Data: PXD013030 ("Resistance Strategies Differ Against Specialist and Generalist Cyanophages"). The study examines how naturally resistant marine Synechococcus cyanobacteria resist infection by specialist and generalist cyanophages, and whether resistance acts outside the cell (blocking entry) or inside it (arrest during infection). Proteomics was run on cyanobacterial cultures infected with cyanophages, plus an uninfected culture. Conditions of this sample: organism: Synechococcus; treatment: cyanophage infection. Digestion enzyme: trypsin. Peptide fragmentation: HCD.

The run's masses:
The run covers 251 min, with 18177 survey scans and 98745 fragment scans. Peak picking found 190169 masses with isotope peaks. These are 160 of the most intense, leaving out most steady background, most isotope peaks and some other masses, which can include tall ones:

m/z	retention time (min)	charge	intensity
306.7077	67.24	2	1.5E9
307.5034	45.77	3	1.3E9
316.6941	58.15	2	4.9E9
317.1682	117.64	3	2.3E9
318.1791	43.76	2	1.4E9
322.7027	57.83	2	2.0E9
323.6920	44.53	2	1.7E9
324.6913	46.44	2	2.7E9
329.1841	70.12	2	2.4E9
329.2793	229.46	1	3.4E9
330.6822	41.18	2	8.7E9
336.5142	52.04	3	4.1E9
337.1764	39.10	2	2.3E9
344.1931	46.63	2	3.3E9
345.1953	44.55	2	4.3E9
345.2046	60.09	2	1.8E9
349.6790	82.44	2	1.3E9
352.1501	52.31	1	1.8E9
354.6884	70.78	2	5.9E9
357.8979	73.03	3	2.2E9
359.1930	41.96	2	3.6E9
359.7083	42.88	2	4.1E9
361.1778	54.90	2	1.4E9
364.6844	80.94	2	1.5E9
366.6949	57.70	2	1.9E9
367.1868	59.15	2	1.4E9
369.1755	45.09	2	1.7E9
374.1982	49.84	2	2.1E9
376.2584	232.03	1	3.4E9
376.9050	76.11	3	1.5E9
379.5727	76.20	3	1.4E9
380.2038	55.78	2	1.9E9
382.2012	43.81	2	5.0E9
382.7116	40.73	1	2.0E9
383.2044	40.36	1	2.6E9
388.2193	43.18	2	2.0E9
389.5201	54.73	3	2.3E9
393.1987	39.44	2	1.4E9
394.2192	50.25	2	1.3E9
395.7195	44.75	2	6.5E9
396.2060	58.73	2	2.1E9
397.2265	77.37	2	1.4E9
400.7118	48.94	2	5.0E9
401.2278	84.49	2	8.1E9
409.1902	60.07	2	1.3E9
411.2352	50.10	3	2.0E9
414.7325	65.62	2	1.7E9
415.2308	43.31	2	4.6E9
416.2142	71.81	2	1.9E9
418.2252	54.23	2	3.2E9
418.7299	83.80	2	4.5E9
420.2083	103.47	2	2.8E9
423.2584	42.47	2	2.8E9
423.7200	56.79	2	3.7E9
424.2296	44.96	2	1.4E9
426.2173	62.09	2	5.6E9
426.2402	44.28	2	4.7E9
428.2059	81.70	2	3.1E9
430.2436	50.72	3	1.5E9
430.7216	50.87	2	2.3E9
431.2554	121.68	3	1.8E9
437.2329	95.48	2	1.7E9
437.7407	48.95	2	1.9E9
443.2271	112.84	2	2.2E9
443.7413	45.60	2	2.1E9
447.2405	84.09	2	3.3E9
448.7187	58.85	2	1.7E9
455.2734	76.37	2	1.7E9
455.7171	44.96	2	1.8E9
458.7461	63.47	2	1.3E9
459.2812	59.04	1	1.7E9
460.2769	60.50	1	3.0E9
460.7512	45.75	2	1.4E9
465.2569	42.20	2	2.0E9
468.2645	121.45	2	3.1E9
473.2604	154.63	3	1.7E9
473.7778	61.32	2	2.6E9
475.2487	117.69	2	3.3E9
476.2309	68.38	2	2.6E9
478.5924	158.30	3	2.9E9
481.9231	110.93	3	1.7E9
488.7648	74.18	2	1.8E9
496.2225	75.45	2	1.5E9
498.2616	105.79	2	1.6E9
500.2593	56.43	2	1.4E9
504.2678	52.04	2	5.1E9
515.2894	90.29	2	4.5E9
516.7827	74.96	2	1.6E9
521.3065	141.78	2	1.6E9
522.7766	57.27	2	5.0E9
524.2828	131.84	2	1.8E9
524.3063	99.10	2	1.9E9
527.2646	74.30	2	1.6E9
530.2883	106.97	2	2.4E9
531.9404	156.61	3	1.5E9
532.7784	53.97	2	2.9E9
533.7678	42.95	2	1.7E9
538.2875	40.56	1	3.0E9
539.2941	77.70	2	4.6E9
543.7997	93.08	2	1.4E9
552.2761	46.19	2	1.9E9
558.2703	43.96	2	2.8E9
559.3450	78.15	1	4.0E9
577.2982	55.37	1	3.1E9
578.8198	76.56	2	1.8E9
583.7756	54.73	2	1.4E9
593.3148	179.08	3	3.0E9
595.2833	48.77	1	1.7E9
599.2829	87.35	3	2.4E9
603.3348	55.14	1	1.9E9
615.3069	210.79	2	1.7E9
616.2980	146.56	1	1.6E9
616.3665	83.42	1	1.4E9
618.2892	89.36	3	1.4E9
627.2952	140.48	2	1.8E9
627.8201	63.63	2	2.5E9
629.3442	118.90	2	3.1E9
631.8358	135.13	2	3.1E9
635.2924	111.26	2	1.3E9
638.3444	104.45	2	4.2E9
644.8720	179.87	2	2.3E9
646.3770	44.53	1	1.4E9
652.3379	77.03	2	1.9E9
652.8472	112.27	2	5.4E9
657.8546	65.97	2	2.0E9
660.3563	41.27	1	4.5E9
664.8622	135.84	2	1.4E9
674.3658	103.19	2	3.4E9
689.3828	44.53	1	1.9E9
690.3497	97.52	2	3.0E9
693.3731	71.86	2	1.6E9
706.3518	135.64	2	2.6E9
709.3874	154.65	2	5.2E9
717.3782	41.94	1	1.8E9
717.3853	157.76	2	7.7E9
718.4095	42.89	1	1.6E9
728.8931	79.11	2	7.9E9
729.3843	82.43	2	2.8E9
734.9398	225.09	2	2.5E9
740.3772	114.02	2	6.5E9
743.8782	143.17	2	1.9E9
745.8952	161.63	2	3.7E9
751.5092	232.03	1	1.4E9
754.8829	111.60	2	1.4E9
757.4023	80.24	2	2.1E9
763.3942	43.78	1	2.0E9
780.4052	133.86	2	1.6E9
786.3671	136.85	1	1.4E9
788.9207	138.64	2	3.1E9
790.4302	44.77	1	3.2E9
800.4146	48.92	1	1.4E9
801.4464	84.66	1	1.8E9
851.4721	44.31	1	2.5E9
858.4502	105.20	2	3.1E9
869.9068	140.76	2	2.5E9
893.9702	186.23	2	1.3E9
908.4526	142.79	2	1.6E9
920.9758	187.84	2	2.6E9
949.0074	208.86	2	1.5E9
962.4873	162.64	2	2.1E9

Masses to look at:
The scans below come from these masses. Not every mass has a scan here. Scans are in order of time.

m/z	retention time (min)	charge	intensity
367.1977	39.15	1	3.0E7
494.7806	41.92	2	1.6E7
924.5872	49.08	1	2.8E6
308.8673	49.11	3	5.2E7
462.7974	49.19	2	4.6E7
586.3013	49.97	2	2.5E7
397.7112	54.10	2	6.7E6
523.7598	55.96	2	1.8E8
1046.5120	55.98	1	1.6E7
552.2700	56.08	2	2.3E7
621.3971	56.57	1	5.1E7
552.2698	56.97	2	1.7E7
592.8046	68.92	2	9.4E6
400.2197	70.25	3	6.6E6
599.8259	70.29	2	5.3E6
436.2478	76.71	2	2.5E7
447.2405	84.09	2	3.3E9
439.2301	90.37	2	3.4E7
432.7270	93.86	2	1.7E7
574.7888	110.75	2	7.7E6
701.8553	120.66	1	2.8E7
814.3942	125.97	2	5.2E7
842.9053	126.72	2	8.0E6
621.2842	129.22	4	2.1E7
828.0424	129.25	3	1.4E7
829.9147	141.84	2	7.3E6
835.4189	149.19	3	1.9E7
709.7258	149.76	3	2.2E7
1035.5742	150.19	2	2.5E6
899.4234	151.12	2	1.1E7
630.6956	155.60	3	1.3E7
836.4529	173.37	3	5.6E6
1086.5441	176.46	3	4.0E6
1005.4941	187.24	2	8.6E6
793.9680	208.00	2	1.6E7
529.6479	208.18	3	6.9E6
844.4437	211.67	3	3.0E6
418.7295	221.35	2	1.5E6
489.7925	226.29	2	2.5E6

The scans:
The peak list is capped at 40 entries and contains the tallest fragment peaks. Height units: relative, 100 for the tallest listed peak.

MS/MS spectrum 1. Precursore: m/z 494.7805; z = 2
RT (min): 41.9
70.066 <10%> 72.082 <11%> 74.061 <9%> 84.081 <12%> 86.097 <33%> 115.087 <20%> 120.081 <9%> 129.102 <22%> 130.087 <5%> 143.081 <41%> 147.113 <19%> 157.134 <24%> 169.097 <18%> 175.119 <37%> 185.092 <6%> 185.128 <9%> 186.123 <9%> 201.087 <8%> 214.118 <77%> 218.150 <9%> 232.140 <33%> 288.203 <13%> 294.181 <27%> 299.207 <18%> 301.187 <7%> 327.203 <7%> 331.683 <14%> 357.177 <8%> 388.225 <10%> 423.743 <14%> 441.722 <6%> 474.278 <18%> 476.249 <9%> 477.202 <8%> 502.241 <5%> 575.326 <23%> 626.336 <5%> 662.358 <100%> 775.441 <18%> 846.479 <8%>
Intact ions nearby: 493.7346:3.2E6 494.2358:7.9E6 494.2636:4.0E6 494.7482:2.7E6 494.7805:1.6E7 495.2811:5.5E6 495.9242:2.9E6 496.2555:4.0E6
Annotation: 175.119 y1; 232.140 y2; 474.278 y4; 575.326 y5; 662.358 y6; 331.683 y6^2+; 775.441 y7; 388.225 y7^2+; 846.479 y8; 423.743 y8^2+; 143.081 b2; 214.118 b3; 327.203 b4; 115.087 a2; 186.123 a3; 299.207 a4; 157.134 AI-CO internal; 185.128 AI internal; 74.061 imm T; 86.097 imm L/I
Candidates:
- AAAISTGK(+57.02)GR	0.70

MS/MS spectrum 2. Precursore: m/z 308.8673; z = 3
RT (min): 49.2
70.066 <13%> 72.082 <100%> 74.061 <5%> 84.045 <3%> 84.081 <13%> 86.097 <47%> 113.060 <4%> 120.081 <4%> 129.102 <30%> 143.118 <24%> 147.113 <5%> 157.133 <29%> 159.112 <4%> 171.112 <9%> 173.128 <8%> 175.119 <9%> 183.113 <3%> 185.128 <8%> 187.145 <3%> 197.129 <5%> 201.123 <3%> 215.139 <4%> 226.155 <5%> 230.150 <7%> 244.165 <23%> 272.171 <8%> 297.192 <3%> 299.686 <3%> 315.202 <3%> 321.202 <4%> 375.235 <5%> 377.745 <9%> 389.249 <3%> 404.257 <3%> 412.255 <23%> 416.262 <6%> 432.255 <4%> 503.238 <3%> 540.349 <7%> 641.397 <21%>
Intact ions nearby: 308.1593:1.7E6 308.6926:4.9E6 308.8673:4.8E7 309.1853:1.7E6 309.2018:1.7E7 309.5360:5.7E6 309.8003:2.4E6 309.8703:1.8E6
Annotation: 147.113 y1; 74.061 y1^2+; 244.165 y2; 315.202 y3; 412.255 y4; 540.349 y5; 641.397 y6; 321.202 y6^2+; 377.745 y7^2+; 171.112 b2; 129.102 y1-H2O; 226.155 y2-H2O; 297.192 y3-H2O; 404.257 y8-H2O^2+; 143.118 a2; 157.133 AL-CO internal; 185.128 AL internal; 187.145 LT-CO internal; 197.129 LT-H2O internal; 215.139 LT internal; 230.150 TK internal; 70.066 imm P; 72.082 imm V; 84.081 imm K-NH3; 86.097 imm L/I
Candidates:
- VALTKPAPK	0.99

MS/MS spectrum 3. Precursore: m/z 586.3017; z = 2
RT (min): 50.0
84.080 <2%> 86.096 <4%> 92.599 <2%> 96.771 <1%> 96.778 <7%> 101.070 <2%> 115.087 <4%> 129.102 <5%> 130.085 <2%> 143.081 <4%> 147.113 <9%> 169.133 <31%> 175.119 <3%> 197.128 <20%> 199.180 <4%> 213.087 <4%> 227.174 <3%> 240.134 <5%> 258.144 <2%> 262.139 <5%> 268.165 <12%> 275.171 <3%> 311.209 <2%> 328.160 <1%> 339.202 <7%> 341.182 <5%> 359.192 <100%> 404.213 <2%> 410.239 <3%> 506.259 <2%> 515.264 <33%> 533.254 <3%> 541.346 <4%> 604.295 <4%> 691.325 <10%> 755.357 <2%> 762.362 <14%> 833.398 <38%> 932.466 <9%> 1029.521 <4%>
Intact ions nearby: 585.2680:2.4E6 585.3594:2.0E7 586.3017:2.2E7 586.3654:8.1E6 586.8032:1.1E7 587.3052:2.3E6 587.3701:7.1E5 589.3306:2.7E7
Annotation: 147.113 y1; 275.171 y2; 404.213 y3; 533.254 y4; 604.295 y5; 691.325 y6; 762.362 y7; 833.398 y8; 932.466 y9; 1029.521 y10; 515.264 y10^2+; 143.081 b2; 240.134 b3; 339.202 b4; 410.239 b5; 129.102 y1-H2O; 130.085 y1-NH3; 258.144 y2-NH3; 506.259 y10-H2O^2+; 115.087 a2; 311.209 a4; 169.133 PV-CO internal; 197.128 PV internal; 268.165 APV internal; 84.080 imm K-NH3; 101.070 imm Q
Candidates:
- AAPVAASAEEQK	0.99

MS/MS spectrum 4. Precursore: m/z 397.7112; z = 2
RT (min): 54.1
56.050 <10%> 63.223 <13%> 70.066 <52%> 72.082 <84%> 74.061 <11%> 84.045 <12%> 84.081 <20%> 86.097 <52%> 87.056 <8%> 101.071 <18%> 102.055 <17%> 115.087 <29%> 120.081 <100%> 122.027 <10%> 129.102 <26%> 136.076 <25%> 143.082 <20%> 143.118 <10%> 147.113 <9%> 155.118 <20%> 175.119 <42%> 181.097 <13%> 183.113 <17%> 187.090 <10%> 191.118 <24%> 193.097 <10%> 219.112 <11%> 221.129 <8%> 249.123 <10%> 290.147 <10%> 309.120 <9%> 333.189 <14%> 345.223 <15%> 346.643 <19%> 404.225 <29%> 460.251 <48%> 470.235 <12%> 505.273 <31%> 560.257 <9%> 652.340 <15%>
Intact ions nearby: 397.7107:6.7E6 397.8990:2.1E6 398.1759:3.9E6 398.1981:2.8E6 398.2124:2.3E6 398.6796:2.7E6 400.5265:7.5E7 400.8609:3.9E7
Annotation: 175.119 y1; 333.189 y3; 404.225 y4; 505.273 y5; 652.340 y6; 143.082 b2; 290.147 b3; 115.087 a2; 74.061 imm T; 120.081 imm F
Candidates:
- AAFTASAR	0.99

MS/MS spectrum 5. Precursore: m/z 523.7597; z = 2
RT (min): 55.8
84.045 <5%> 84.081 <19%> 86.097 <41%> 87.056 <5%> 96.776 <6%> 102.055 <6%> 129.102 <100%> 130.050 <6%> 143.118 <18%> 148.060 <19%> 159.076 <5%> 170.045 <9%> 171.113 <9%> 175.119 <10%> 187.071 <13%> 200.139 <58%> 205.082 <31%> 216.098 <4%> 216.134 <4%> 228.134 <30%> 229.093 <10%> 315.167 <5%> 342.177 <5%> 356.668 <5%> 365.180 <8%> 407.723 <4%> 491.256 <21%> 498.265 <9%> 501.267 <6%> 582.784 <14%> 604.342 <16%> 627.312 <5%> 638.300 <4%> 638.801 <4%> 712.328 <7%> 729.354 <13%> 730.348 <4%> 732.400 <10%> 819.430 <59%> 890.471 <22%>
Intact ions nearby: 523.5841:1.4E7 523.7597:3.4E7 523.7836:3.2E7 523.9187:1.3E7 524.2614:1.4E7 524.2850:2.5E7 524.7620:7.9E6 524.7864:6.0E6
Annotation: 148.060 y1; 205.082 y2; 216.134 b2; 501.267 b5; 729.354 b7; 365.180 b7^2+; 130.050 y1-H2O; 187.071 y2-H2O; 627.312 y6-H2O; 712.328 b7-NH3; 356.668 b7-NH3^2+; 315.167 KDA internal; 342.177 NNI internal; 84.045 imm E-H2O; 84.081 imm K-NH3; 86.097 imm L/I; 87.056 imm N; 102.055 imm E
Candidates:
- SKDAVNNIGE	0.99

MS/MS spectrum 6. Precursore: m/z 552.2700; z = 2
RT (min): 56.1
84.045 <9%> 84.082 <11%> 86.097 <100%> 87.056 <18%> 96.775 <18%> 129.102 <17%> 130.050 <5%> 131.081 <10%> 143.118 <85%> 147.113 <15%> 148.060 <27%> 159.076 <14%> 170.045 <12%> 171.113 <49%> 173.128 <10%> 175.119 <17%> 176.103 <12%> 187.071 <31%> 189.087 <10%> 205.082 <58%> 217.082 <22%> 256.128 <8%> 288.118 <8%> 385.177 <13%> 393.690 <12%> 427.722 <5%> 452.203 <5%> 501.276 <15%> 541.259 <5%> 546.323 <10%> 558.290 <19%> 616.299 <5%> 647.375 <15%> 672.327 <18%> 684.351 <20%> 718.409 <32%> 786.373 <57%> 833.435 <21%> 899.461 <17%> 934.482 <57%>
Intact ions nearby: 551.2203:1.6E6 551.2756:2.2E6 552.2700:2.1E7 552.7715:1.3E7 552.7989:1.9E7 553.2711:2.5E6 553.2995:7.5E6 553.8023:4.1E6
Annotation: 148.060 y1; 205.082 y2; 558.290 b5; 672.327 b6; 786.373 b7; 393.690 b7^2+; 899.461 b8; 130.050 y1-H2O; 187.071 y2-H2O; 256.128 b2-NH3; 541.259 b5-NH3; 385.177 b7-NH3^2+; 143.118 AV-CO internal; 171.113 AV internal; 84.045 imm E-H2O; 86.097 imm L/I; 87.056 imm N
Candidates:
- SK(+57.02)DAVNNIGE	0.30
- (+57.02)-SKDAVNNIGE	0.30
- SKD(+57.02)AVNNIGE	0.10
Positional isomers that this scan does not fully resolve.

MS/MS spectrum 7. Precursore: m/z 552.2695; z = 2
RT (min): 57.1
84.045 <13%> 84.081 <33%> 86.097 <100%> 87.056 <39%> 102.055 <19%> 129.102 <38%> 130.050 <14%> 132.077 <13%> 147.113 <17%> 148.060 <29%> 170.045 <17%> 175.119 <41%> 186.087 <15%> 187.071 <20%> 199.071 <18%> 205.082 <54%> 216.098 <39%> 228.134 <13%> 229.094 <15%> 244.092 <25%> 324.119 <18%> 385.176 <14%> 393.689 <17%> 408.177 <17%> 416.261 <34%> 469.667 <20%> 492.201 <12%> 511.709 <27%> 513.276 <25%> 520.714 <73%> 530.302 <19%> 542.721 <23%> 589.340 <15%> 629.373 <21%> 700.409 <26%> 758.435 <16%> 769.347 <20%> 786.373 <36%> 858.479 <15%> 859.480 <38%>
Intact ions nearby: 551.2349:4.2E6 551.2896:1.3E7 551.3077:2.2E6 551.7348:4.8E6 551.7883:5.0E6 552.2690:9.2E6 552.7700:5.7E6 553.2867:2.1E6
Annotation: 148.060 y1; 205.082 y2; 786.373 b7; 393.689 b7^2+; 130.050 y1-H2O; 187.071 y2-H2O; 769.347 b7-NH3; 385.176 b7-NH3^2+; 84.045 imm E-H2O; 86.097 imm L/I; 87.056 imm N; 102.055 imm E
Candidates:
- SK(+57.02)DAVNNIGE	0.10
- SKD(+57.02)AVNNIGE	0.10
- (+57.02)-SKDAVNNIGE	0.10
Positional isomers that this scan does not fully resolve.

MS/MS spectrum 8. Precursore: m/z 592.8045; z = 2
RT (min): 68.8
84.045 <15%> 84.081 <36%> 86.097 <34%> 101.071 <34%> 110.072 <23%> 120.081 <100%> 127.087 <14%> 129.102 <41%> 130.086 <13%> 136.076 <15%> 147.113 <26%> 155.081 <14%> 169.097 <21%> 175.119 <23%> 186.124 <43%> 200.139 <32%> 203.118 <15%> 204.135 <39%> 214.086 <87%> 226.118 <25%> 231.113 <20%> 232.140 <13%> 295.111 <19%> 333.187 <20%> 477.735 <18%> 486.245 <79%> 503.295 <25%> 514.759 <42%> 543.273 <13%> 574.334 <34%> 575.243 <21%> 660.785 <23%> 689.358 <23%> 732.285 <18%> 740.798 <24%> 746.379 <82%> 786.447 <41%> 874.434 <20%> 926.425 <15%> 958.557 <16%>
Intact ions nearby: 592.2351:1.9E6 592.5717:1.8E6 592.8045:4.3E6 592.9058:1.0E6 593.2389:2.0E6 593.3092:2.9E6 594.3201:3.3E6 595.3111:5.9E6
Annotation: 175.119 y1; 232.140 y2; 333.187 y3; 503.295 y5; 574.334 y6; 689.358 y7; 746.379 y8; 874.434 y9; 486.245 y10^2+; 514.759 y11^2+; 543.273 y12^2+; 477.735 y10-NH3^2+; 129.102 a2; 186.124 a3; 127.087 GP-CO internal; 155.081 GP internal; 226.118 PQ internal; 84.045 imm Q-NH3; 86.097 imm L/I; 101.071 imm Q
Candidates:
- VGGPQGDAGLTGR	0.99

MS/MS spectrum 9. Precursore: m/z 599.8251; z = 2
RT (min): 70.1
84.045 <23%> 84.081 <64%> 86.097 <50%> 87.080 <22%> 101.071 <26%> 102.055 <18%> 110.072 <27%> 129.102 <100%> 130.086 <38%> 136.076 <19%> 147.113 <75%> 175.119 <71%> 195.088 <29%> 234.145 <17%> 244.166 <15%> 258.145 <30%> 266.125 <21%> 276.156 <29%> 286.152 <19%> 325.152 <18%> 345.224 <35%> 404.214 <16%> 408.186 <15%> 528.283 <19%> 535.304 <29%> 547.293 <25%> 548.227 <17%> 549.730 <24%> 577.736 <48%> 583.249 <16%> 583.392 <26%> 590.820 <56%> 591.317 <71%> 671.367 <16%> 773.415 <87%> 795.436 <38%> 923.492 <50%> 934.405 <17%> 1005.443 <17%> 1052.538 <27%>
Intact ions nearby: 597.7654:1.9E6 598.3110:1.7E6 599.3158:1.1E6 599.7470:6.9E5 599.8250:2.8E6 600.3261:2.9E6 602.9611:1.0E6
Annotation: 147.113 y1; 276.156 y2; 404.214 y3; 671.367 y6; 535.304 y9^2+; 286.152 b2; 528.283 b4; 795.436 b7; 923.492 b8; 1052.538 b9; 129.102 y1-H2O; 130.086 y1-NH3; 258.145 y2-H2O; 102.055 a1; 590.820 prec-H2O^2+; 591.317 prec-NH3^2+; 84.045 imm E-H2O; 84.081 imm K-NH3; 86.097 imm L/I; 101.071 imm Q
Candidates:
- ERLEGPLQEK	0.99

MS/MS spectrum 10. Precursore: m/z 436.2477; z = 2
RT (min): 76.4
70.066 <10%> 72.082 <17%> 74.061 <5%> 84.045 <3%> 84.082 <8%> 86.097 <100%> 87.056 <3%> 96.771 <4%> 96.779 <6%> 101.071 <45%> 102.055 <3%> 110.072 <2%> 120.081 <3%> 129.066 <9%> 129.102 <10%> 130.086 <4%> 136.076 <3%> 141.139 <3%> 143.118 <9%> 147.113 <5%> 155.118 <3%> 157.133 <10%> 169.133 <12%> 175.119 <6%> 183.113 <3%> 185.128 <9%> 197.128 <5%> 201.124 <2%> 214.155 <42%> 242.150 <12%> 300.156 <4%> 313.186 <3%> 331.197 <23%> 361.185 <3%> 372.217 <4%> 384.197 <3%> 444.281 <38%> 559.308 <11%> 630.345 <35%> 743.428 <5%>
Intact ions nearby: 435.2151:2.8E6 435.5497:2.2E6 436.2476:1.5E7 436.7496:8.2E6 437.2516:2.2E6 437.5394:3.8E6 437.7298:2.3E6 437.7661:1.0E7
Annotation: 147.113 y1; 331.197 y3; 444.281 y4; 559.308 y5; 630.345 y6; 743.428 y7; 372.217 y7^2+; 129.066 b1; 242.150 b2; 313.186 b3; 129.102 y1-H2O; 130.086 y1-NH3; 101.071 a1; 214.155 a2; 157.133 IA-CO internal; 185.128 IA internal; 300.156 IAD internal; 70.066 imm P; 84.082 imm K-NH3; 86.097 imm L/I
Candidates:
- (+57.02)-AIADLPSK	0.85

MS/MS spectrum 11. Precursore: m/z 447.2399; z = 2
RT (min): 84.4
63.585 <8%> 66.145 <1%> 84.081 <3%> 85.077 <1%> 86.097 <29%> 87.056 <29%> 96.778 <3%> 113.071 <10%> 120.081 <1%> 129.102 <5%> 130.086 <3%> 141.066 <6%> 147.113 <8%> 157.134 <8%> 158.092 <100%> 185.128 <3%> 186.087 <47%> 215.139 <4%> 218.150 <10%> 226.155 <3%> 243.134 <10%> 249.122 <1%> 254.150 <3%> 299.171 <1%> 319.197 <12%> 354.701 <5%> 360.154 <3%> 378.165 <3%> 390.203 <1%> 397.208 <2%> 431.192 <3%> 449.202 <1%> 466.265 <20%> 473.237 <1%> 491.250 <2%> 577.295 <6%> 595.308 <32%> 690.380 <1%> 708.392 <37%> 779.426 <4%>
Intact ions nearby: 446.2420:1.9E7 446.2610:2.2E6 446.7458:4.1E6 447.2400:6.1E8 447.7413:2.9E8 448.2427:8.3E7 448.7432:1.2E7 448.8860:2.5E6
Annotation: 147.113 y1; 218.150 y2; 319.197 y3; 466.265 y4; 595.308 y5; 708.392 y6; 354.701 y6^2+; 779.426 y7; 186.087 b2; 299.171 b3; 129.102 y1-H2O; 130.086 y1-NH3; 577.295 y5-H2O; 690.380 y6-H2O; 87.056 a1; 158.092 a2; 157.134 AI-CO internal; 185.128 AI internal; 215.139 IE-CO internal; 243.134 IE internal; 249.122 FT internal; 360.154 EFT-H2O internal; 378.165 EFT internal; 390.203 IEF internal; 449.202 EFTA internal; 491.250 IEFT internal; 84.081 imm K-NH3; 86.097 imm L/I; 120.081 imm F
Candidates:
- (+57.02)-GAIEFTAK	0.80

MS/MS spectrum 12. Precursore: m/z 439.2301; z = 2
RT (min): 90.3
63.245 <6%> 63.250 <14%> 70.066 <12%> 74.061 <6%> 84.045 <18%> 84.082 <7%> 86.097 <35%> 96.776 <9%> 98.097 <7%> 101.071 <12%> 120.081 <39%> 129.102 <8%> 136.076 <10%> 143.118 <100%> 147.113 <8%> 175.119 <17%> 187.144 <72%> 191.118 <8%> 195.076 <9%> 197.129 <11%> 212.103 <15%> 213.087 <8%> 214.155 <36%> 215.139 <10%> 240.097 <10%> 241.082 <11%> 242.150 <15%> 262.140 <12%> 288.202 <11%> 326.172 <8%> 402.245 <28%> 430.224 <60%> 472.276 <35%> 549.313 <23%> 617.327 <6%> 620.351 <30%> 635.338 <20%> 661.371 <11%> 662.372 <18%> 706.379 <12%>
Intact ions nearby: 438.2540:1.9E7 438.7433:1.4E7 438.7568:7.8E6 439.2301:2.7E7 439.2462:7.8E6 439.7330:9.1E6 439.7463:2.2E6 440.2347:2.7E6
Annotation: 175.119 y1; 288.202 y2; 402.245 y3; 549.313 y4; 620.351 y5; 240.097 b2-H2O; 241.082 b2-NH3; 101.071 a1; 430.224 prec-H2O^2+; 84.045 imm E-H2O; 86.097 imm L/I; 120.081 imm F
Candidates:
- QEAFNLR	0.99

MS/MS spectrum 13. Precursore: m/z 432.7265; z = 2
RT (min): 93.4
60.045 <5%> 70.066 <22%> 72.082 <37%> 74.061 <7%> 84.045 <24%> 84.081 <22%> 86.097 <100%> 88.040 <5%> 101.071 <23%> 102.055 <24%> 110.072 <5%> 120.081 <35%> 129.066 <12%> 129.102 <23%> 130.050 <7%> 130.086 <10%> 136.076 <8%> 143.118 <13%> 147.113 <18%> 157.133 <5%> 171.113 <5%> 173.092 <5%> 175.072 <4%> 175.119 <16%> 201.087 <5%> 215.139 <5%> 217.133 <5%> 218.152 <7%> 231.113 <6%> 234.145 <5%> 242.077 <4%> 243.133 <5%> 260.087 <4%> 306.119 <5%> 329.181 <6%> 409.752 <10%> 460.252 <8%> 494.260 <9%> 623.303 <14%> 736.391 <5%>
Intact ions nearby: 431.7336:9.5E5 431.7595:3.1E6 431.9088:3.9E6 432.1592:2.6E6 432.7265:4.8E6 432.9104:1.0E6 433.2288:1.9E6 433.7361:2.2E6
Annotation: 147.113 y1; 218.152 y2; 494.260 y4; 623.303 y5; 736.391 y6; 129.066 b2; 129.102 y1-H2O; 130.086 y1-NH3; 329.181 y3-H2O; 101.071 a2; 173.092 T(+27.99)A-CO internal; 201.087 T(+27.99)A internal; 215.139 IE-CO internal; 243.133 IE internal; 84.045 imm E-H2O; 84.081 imm K-NH3; 86.097 imm L/I; 102.055 imm E; 120.081 imm F
Candidates:
- GAIEFT(+27.99)AK	0.90

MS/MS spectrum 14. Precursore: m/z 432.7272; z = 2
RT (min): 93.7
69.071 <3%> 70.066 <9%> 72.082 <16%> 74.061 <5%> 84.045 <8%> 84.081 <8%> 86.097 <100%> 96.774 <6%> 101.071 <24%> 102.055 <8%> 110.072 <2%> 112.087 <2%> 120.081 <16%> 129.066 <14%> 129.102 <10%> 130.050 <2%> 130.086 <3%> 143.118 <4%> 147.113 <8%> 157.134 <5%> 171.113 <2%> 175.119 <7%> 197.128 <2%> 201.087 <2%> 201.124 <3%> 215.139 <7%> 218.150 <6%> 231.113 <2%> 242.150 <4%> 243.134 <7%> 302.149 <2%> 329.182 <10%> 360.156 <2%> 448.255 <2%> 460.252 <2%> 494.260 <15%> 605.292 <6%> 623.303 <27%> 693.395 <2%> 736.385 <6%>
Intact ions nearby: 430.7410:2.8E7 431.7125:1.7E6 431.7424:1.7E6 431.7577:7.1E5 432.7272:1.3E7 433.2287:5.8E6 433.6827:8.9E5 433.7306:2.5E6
The same precursor as scan 13 and at about the same time. Recurring here: scan 13's b2, y1, y2, y4, y5 and y6.
Annotation: 147.113 y1; 218.150 y2; 494.260 y4; 623.303 y5; 736.385 y6; 129.066 b2; 242.150 b3; 129.102 y1-H2O; 130.086 y1-NH3; 201.124 y2-NH3; 329.182 y3-H2O; 605.292 y5-H2O; 101.071 a2; 201.087 T(+27.99)A internal; 215.139 IE-CO internal; 243.134 IE internal; 84.045 imm E-H2O; 84.081 imm K-NH3; 86.097 imm L/I; 102.055 imm E; 120.081 imm F
Candidates:
- GAIEFT(+27.99)AK	0.90

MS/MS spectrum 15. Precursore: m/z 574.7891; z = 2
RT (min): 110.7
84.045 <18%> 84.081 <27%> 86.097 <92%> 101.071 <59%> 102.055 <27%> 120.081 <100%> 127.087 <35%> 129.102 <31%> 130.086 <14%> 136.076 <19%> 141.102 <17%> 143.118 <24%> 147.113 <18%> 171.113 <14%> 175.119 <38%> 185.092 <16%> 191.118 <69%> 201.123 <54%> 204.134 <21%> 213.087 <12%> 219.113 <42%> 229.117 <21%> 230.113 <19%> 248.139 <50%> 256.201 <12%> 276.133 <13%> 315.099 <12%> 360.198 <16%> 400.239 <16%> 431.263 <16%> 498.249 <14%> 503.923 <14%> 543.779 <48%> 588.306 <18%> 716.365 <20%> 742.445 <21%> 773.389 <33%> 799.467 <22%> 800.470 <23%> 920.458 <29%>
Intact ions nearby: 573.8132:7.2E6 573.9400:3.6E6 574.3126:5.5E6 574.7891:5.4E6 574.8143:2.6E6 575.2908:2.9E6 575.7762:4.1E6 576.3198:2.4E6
Annotation: 175.119 y1; 360.198 y3; 588.306 y5; 716.365 y7; 773.389 y8; 920.458 y9; 229.117 b2; 102.055 a1; 201.123 a2; 84.045 imm E-H2O; 86.097 imm L/I; 101.071 imm Q; 120.081 imm F
Candidates:
- EVFGGALDGQR	0.99

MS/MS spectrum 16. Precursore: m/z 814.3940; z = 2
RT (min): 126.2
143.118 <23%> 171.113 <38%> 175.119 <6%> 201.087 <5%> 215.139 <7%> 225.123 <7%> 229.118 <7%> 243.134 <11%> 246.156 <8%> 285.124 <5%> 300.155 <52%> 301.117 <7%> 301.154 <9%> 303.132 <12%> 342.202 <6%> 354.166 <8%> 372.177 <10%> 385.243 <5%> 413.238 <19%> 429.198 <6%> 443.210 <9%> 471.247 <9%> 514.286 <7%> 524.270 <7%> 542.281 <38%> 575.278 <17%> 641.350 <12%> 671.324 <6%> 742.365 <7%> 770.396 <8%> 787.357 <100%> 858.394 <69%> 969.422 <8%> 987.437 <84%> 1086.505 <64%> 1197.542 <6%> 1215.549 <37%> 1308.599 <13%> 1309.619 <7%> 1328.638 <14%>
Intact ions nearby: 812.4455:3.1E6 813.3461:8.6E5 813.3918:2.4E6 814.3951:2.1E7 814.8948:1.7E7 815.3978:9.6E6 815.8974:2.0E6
Annotation: 175.119 y1; 246.156 y2; 575.278 y5; 787.357 y7; 858.394 y8; 987.437 y9; 1086.505 y10; 1215.549 y11; 1328.638 y12; 171.113 b2; 300.155 b3; 413.238 b4; 542.281 b5; 641.350 b6; 770.396 b7; 969.422 y9-H2O; 1197.542 y11-H2O; 524.270 b5-H2O; 143.118 a2; 385.243 a4; 514.286 a5; 201.087 EA internal; 215.139 EL-CO internal; 225.123 EL-H2O internal; 229.118 VE internal; 243.134 EL internal; 342.202 VEL internal; 354.166 ELE-H2O internal; 372.177 ELE internal; 429.198 EVEA internal; 471.247 VELE internal
Candidates:
- AVELEVEAPDAEEAR	0.99

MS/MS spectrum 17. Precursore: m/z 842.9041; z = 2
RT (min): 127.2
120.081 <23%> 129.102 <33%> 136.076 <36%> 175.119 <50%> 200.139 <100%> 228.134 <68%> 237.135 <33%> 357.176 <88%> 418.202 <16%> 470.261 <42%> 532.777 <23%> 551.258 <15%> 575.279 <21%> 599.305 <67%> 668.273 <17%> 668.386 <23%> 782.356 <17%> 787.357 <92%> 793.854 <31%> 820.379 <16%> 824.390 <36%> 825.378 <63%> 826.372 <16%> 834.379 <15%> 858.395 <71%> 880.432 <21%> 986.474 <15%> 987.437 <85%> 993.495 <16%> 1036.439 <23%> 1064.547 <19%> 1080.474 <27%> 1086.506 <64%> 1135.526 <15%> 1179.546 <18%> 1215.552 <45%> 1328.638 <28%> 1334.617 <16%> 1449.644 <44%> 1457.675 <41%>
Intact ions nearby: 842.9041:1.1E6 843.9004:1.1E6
Compared with scan 16, this peptide measures about 57.02 Da heavier. The peaks in common include scan 16's y1, y5, y7, y8, y9, y10, y11 and y12. Moved by the same mass: that scan's b2 to 228.134, b3 to 357.176, b4 to 470.261, b5 to 599.305.
Annotation: 175.119 y1; 575.279 y5; 787.357 y7; 858.395 y8; 987.437 y9; 1086.506 y10; 1215.552 y11; 1328.638 y12; 1457.675 y13; 228.134 b2; 357.176 b3; 470.261 b4; 599.305 b5; 200.139 a2
Candidates:
- (+57.02)-AVELEVEAPDAEEAR	0.70

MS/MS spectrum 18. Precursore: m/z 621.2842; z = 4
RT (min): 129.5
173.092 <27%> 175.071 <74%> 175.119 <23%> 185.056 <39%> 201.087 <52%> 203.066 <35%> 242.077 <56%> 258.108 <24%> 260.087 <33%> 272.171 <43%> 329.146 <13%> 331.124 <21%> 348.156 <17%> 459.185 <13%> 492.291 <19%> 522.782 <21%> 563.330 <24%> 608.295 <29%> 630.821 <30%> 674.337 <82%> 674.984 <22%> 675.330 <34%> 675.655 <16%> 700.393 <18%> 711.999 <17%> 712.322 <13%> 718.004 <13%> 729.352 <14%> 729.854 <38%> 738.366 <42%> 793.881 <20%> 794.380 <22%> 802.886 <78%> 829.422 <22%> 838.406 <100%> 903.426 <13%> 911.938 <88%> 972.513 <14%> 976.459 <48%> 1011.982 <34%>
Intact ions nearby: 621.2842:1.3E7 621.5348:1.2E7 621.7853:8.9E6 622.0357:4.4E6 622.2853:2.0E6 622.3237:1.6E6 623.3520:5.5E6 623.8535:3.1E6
Annotation: 175.119 y1; 492.291 y4; 563.330 y5; 700.393 y6; 829.422 y7; 522.782 y9^2+; 630.821 y11^2+; 674.337 y12^2+; 738.366 y13^2+; 802.886 y14^2+; 838.406 y15^2+; 911.938 y16^2+; 608.295 y16^3+; 976.459 y17^2+; 1011.982 y18^2+; 674.984 y18^3+; 718.004 y19^3+; 203.066 b2; 260.087 b3; 331.124 b4; 729.352 y13-H2O^2+; 729.854 y13-NH3^2+; 793.881 y14-H2O^2+; 794.380 y14-NH3^2+; 903.426 y16-NH3^2+; 185.056 b2-H2O; 242.077 b3-H2O; 175.071 a2; 173.092 AE-CO internal; 201.087 AE internal; 258.108 EQ internal; 329.146 AEQ internal; 348.156 AEF internal
Candidates:
- DSGAEAEFAEQSSESKEHAGLFR	0.99

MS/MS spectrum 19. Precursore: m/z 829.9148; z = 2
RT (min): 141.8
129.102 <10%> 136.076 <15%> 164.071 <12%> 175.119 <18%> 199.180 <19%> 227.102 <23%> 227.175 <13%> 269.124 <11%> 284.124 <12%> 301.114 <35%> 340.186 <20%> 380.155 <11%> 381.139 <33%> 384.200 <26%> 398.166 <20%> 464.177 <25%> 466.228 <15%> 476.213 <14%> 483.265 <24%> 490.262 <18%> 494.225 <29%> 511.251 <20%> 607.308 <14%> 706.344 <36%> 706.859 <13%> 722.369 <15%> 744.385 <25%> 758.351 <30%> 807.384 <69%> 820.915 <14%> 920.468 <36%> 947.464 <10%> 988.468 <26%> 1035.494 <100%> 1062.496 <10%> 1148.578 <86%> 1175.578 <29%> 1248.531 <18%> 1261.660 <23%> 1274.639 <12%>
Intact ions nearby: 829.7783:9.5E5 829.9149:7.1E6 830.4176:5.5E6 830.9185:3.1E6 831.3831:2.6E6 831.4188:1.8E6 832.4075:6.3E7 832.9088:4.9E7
Annotation: 490.262 y4; 807.384 y7; 920.468 y8; 1035.494 y9; 1148.578 y10; 1261.660 y11; 744.385 y13^2+; 269.124 b3; 398.166 b4; 511.251 b5; 129.102 y1-H2O; 380.155 b4-H2O; 381.139 b4-NH3; 494.225 b5-NH3; 607.308 b6-NH3; 820.915 prec-H2O^2+; 199.180 LL-CO internal; 227.102 PE internal; 227.175 LL internal; 284.124 GPE internal; 340.186 PEL internal
Candidates:
- NGPELLDITTDNTQK	0.99

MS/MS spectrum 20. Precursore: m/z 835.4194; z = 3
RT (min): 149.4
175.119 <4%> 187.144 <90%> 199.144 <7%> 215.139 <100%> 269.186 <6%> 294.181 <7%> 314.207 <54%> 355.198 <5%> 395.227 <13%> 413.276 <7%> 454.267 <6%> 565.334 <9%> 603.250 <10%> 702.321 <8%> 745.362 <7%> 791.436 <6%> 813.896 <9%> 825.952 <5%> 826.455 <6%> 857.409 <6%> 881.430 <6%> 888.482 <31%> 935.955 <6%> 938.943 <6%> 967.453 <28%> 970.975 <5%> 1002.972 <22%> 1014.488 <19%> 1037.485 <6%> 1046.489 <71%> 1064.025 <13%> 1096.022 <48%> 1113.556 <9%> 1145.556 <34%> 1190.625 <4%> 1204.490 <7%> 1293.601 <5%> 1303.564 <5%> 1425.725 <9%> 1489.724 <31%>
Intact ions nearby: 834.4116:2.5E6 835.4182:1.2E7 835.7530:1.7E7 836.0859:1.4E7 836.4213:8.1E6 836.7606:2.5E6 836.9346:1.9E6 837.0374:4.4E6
Annotation: 294.181 y2; 395.227 y3; 565.334 y5; 888.482 y8; 1293.601 y11; 1489.724 y13; 745.362 y13^2+; 813.896 y14^2+; 938.943 y16^2+; 967.453 y17^2+; 1002.972 y18^2+; 1046.489 y19^2+; 1096.022 y20^2+; 1145.556 y21^2+; 215.139 b2; 314.207 b3; 413.276 b4; 791.436 b8; 857.409 b16^2+; 1425.725 y13-CH4SO; 970.975 y18-CH4SO^2+; 1014.488 y19-CH4SO^2+; 1037.485 y19-H2O^2+; 1064.025 y20-CH4SO^2+; 1113.556 y21-CH4SO^2+; 187.144 a2; 199.144 VV internal
Candidates:
- TLVVSAGYSHPVEM(+15.99)EPPEGITFK	0.99

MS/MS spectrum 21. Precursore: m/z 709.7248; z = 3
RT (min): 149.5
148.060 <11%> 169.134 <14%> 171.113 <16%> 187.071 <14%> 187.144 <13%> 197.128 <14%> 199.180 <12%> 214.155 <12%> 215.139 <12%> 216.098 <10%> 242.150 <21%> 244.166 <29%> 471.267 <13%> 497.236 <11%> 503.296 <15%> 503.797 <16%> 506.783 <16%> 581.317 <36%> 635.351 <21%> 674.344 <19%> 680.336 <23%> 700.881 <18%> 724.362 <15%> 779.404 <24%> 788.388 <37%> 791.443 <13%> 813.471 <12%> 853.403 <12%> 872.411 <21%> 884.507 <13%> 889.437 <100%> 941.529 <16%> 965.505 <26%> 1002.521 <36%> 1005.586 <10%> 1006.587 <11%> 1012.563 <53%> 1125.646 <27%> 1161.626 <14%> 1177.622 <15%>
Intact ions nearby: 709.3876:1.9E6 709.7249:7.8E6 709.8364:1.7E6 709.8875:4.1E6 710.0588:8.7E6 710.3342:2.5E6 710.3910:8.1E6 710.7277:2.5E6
Annotation: 244.166 y2; 674.344 y6; 788.388 y7; 889.437 y8; 1002.521 y9; 171.113 b2; 242.150 b3; 813.471 b8; 884.507 b9; 941.529 b10; 471.267 b10^2+; 1012.563 b11; 506.783 b11^2+; 1125.646 b12; 872.411 y8-NH3; 214.155 a3; 187.144 IT-CO internal; 197.128 IT-H2O internal; 215.139 IT internal; 216.098 TN internal
Candidates:
- AVAIMK(+57.02)AAAGALITNTNSQPK	0.45
- AVAIM(+57.02)KAAAGALITNTNSQPK	0.30
Positional isomers that this scan does not fully resolve.

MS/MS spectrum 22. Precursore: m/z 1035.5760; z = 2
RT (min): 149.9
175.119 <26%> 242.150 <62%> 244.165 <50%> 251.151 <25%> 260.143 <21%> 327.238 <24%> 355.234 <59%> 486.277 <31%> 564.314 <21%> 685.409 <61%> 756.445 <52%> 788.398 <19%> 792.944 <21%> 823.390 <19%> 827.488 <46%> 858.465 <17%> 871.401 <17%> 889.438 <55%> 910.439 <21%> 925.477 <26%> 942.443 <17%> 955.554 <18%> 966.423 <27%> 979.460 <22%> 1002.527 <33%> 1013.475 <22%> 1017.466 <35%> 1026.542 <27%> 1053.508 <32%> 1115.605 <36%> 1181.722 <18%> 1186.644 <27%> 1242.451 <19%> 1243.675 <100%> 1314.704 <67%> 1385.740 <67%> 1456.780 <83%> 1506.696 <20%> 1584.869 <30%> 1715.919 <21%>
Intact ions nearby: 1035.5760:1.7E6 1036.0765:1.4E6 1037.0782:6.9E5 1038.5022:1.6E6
Annotation: 244.165 y2; 788.398 y7; 889.438 y8; 1002.527 y9; 1115.605 y10; 1186.644 y11; 1243.675 y12; 1314.704 y13; 1385.740 y14; 1456.780 y15; 1584.869 y16; 792.944 y16^2+; 1715.919 y17; 858.465 y17^2+; 242.150 b3; 355.234 b4; 486.277 b5; 685.409 b7; 756.445 b8; 827.488 b9; 955.554 b11; 1181.722 b13; 327.238 a4; 260.143 MK internal
Candidates:
- AVAIMKAAAGALITNTNSQPK	0.99

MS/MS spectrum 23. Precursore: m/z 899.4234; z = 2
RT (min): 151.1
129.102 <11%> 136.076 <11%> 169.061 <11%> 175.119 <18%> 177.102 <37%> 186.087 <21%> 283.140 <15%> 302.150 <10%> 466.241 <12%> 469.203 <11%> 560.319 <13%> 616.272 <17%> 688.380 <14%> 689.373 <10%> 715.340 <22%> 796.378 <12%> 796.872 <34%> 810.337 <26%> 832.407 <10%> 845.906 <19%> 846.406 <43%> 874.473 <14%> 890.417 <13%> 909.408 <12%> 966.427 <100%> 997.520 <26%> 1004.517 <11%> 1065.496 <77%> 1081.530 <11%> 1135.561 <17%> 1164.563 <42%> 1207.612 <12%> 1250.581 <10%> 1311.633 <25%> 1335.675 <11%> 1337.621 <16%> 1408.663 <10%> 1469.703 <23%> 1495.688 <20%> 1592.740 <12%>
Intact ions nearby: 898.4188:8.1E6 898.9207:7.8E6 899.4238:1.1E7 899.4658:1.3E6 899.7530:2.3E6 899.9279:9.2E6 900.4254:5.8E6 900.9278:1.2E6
Annotation: 175.119 y1; 466.241 y3; 810.337 y6; 909.408 y7; 966.427 y8; 1065.496 y9; 1164.563 y10; 1311.633 y11; 1469.703 y13; 469.203 b6-H2O; 616.272 b7-H2O; 715.340 b8-H2O; 890.417 prec-H2O^2+; 136.076 imm Y
Candidates:
- GDGVGTFVVGVNDDQYR	0.99

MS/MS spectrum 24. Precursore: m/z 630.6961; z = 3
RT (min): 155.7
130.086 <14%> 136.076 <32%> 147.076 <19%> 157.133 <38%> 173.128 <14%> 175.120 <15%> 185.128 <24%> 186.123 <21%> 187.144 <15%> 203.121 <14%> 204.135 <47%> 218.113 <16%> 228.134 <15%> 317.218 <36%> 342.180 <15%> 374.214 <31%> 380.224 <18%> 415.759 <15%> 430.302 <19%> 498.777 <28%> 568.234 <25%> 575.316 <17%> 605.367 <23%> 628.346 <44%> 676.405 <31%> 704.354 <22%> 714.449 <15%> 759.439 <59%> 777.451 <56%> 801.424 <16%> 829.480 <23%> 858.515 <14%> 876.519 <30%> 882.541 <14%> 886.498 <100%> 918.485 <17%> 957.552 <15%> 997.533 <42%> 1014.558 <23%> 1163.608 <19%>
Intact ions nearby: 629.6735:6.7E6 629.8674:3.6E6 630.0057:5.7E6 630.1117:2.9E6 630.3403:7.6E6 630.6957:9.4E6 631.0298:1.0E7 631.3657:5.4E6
Annotation: 204.135 y2; 317.218 y3; 430.302 y4; 714.449 y7; 829.480 y8; 886.498 y9; 1014.558 y10; 605.367 b5; 676.405 b6; 777.451 b7; 876.519 b8; 130.086 y1-NH3; 186.123 y2-H2O; 997.533 y10-NH3; 759.439 b7-H2O; 380.224 b7-H2O^2+; 858.515 b8-H2O; 157.133 IA-CO internal; 185.128 IA internal; 228.134 VQ internal; 136.076 imm Y
Candidates:
- KLSYIATVQGN(+0.98)GNLLIGK	0.98

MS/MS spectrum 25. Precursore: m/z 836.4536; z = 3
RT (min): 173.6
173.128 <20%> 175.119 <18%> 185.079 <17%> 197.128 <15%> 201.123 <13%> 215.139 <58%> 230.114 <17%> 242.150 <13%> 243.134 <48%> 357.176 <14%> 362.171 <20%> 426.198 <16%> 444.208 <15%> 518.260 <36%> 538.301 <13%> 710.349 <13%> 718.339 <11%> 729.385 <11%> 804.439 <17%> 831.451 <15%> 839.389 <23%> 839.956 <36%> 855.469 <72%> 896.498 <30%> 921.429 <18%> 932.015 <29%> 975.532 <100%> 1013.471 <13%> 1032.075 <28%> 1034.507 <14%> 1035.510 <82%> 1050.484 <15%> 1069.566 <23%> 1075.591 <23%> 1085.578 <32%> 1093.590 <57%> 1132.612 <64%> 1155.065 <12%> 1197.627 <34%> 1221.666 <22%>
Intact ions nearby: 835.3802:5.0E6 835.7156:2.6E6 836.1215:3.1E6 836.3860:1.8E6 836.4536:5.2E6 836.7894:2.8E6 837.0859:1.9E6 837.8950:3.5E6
Annotation: 1093.590 y10; 804.439 y15^2+; 839.956 y16^2+; 896.498 y17^2+; 932.015 y18^2+; 975.532 y19^2+; 1032.075 y20^2+; 1075.591 y21^2+; 1132.612 y22^2+; 243.134 b2; 357.176 b3; 444.208 b4; 426.198 b4-H2O; 215.139 a2; 173.128 SL-CO internal; 201.123 SL internal; 230.114 AAS internal
Candidates:
- LENSLSAIAASEVKPTNTFTATLK selected as M+1	0.90

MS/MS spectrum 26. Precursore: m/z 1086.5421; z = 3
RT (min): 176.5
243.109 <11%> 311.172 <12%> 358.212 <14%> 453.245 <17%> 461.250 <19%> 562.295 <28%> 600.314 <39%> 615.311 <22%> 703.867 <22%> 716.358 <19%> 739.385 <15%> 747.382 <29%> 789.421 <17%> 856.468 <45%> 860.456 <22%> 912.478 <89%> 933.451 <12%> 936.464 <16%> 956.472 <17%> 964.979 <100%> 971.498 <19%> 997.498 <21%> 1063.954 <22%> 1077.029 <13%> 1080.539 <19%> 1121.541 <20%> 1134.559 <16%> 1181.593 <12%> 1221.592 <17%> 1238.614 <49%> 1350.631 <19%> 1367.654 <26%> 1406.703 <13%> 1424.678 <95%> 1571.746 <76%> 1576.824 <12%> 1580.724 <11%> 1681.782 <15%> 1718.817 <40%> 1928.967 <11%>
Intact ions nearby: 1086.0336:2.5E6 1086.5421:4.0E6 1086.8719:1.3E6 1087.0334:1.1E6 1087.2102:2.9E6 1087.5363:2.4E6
Annotation: 461.250 y3; 856.468 y7; 971.498 y8; 1134.559 y9; 1221.592 y10; 1350.631 y11; 1580.724 y13; 1681.782 y14; 997.498 b10; 703.867 b14^2+; 739.385 b15^2+; 1576.824 b16; 1080.539 prec-H2O^3+; 311.172 PVN internal
Candidates:
- ASVDPAKAEQPVNVAVTTEESYDPQGLWQK	0.90

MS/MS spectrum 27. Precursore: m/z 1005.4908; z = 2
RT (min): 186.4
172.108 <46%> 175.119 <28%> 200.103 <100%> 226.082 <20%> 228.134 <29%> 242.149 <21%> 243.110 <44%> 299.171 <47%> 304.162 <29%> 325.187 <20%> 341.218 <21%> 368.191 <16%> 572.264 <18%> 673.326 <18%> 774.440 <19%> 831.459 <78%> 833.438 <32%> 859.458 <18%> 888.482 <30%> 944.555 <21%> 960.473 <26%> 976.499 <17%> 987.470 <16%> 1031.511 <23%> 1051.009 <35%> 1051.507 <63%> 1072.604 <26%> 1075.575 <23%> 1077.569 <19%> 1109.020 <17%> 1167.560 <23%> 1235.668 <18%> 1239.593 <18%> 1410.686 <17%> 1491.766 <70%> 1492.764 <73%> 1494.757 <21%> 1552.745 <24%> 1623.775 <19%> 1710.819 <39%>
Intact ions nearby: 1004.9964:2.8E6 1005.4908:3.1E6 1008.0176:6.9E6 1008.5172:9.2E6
Annotation: no ion series assigned
Candidates: no peptide assigned

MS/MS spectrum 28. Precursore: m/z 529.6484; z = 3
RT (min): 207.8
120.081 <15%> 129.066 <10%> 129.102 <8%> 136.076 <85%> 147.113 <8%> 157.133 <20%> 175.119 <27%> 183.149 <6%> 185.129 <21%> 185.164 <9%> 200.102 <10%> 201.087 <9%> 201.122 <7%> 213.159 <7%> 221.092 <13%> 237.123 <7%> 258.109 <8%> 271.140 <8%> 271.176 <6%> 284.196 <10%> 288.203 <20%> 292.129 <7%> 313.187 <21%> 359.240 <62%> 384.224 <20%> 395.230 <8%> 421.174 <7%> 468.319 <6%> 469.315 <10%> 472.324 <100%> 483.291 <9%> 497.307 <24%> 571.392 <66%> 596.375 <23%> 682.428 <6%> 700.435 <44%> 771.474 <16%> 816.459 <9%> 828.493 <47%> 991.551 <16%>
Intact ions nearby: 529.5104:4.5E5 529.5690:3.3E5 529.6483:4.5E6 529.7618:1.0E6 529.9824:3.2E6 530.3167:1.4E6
Annotation: 175.119 y1; 288.203 y2; 359.240 y3; 472.324 y4; 571.392 y5; 700.435 y6; 771.474 y7; 828.493 y8; 991.551 y9; 185.129 b2; 313.187 b3; 384.224 b4; 497.307 b5; 596.375 b6; 816.459 b8; 271.176 y2-NH3; 682.428 y6-H2O; 157.133 a2; 469.315 a5; 129.066 GA internal; 185.164 LV-CO internal; 200.102 AQ internal; 201.087 AE internal; 213.159 LV internal; 221.092 YG internal; 258.109 GAE internal; 271.140 AQA internal; 284.196 ALV internal; 292.129 YGA internal; 421.174 YGAE internal; 136.076 imm Y
Candidates:
- LAQALVYGAEVLAIR	0.99

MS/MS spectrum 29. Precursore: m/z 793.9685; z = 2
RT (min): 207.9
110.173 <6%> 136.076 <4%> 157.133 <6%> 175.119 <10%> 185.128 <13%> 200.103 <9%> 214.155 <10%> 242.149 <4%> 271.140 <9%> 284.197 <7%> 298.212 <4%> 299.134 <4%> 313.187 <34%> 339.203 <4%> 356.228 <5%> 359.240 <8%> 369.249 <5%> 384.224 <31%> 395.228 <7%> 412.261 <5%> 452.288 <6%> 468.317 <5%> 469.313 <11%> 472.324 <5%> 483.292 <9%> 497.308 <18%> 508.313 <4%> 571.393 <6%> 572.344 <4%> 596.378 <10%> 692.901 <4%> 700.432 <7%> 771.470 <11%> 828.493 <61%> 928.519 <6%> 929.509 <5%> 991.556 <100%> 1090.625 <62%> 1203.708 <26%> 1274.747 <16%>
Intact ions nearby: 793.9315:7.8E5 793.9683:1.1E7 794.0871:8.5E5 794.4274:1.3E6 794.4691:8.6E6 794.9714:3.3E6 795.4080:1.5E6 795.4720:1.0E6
The same neutral mass as scan 28, at another charge and at about the same time. Recurring here: that scan's y1, y3, y4, y5, y6, y7, y8 and y9.
Annotation: 175.119 y1; 359.240 y3; 472.324 y4; 571.393 y5; 700.432 y6; 771.470 y7; 828.493 y8; 991.556 y9; 1090.625 y10; 1203.708 y11; 1274.747 y12; 185.128 b2; 313.187 b3; 384.224 b4; 497.308 b5; 596.378 b6; 692.901 y13-H2O^2+; 157.133 a2; 356.228 a4; 469.313 a5; 200.103 AQ internal; 271.140 AQA internal; 284.197 ALV internal; 298.212 LAI internal; 136.076 imm Y
Candidates:
- LAQALVYGAEVLAIR	0.99

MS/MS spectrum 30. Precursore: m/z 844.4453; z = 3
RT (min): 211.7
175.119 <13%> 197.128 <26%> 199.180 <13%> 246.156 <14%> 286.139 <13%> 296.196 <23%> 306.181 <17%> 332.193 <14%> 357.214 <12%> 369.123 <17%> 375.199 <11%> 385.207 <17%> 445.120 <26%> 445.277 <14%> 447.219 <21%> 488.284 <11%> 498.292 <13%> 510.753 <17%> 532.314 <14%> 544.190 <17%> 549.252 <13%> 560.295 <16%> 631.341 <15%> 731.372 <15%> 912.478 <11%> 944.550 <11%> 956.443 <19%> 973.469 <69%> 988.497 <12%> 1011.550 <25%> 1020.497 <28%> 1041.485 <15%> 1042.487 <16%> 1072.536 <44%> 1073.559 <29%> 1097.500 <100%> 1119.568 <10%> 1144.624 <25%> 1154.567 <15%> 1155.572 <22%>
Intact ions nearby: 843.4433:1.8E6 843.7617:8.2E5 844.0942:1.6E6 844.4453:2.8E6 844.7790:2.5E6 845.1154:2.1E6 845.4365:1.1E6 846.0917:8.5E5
Annotation: 175.119 y1; 246.156 y2; 375.199 y3; 488.284 y4; 731.372 y6; 973.469 y8; 1072.536 y9; 286.139 b3; 385.207 b4; 498.292 b5; 912.478 b9; 1011.550 b10; 956.443 y8-NH3; 357.214 a4
Candidates:
- LGDVIQTGQVFTSLVQNNELEAR	0.99

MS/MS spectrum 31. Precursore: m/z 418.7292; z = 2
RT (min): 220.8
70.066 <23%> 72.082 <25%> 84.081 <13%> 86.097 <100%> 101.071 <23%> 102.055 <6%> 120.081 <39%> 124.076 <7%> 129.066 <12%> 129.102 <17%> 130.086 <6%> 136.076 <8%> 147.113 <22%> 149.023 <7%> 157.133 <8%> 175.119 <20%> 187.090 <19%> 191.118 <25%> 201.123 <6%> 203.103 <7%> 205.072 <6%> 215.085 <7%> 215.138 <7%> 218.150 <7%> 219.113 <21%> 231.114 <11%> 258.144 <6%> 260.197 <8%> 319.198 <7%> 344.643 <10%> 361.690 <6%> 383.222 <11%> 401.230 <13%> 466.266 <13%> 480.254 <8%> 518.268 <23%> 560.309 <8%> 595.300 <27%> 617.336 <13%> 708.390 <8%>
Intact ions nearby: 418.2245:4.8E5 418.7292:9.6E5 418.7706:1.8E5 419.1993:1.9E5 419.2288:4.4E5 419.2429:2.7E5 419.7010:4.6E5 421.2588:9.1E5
Against scan 13, the neutral mass is about 27.99 Da lighter. The peaks in common include scan 13's b2, y1 and y2. Moved by the same mass: scan 13's y4 to 466.266, y6 to 708.390.
Annotation: 147.113 y1; 218.150 y2; 319.198 y3; 466.266 y4; 708.390 y6; 129.066 b2; 129.102 y1-H2O; 130.086 y1-NH3; 201.123 y2-NH3; 101.071 a2; 84.081 imm K-NH3; 86.097 imm L/I; 102.055 imm E; 120.081 imm F
Candidates:
- GAIEFTAK	0.99

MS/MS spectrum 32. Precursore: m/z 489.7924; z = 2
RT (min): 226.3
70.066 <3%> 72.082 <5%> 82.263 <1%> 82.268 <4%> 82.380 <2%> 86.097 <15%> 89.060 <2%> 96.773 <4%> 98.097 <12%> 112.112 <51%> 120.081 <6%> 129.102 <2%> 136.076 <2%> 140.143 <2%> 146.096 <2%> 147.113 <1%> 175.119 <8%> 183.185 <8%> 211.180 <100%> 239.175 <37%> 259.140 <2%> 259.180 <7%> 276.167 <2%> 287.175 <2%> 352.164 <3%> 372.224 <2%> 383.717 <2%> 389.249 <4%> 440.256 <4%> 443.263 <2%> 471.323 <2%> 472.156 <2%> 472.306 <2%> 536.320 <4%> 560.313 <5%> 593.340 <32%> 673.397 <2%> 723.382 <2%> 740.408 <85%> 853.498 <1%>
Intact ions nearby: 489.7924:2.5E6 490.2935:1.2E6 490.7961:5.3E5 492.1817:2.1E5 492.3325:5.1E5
Annotation: 175.119 y1; 276.167 y2; 389.249 y3; 536.320 y4; 593.340 y5; 740.408 y6; 853.498 y7; 239.175 b2; 443.263 b4; 259.140 y2-NH3; 372.224 y3-NH3; 723.382 y6-NH3; 98.097 a1; 211.180 a2; 352.164 FGF internal; 72.082 imm V; 86.097 imm L/I; 120.081 imm F
Candidates:
- (+26.02)-VLFGFLTR	0.85

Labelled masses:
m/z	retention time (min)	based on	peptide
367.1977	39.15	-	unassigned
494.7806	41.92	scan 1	AAAISTGK(+57.02)GR (uncertain)
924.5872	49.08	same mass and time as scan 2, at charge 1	VALTKPAPK
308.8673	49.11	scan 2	VALTKPAPK
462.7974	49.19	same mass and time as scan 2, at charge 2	VALTKPAPK
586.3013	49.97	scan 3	AAPVAASAEEQK
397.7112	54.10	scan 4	AAFTASAR
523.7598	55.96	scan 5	SKDAVNNIGE
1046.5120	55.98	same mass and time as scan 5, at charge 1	SKDAVNNIGE
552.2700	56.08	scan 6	SK(+57.02)DAVNNIGE (only a guess)
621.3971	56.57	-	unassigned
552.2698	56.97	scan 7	SK(+57.02)DAVNNIGE (only a guess)
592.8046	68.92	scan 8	VGGPQGDAGLTGR
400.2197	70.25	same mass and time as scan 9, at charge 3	ERLEGPLQEK
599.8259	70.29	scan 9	ERLEGPLQEK
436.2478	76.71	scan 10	(+57.02)-AIADLPSK
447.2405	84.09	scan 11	(+57.02)-GAIEFTAK (uncertain)
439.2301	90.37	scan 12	QEAFNLR
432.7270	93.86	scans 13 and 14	GAIEFT(+27.99)AK
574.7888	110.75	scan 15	EVFGGALDGQR
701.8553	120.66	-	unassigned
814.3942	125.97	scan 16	AVELEVEAPDAEEAR
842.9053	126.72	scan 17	(+57.02)-AVELEVEAPDAEEAR (uncertain)
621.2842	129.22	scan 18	DSGAEAEFAEQSSESKEHAGLFR
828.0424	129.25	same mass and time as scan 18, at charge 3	DSGAEAEFAEQSSESKEHAGLFR
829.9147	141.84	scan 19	NGPELLDITTDNTQK
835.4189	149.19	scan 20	TLVVSAGYSHPVEM(+15.99)EPPEGITFK
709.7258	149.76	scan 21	AVAIMK(+57.02)AAAGALITNTNSQPK (only a guess)
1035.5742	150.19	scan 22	AVAIMKAAAGALITNTNSQPK
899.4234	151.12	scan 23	GDGVGTFVVGVNDDQYR
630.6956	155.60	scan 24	KLSYIATVQGN(+0.98)GNLLIGK
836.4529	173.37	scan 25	LENSLSAIAASEVKPTNTFTATLK selected as M+1
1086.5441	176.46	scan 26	ASVDPAKAEQPVNVAVTTEESYDPQGLWQK
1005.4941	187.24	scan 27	unassigned
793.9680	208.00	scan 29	LAQALVYGAEVLAIR
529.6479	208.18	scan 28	LAQALVYGAEVLAIR
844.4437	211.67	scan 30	LGDVIQTGQVFTSLVQNNELEAR
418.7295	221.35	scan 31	GAIEFTAK
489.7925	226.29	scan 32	(+26.02)-VLFGFLTR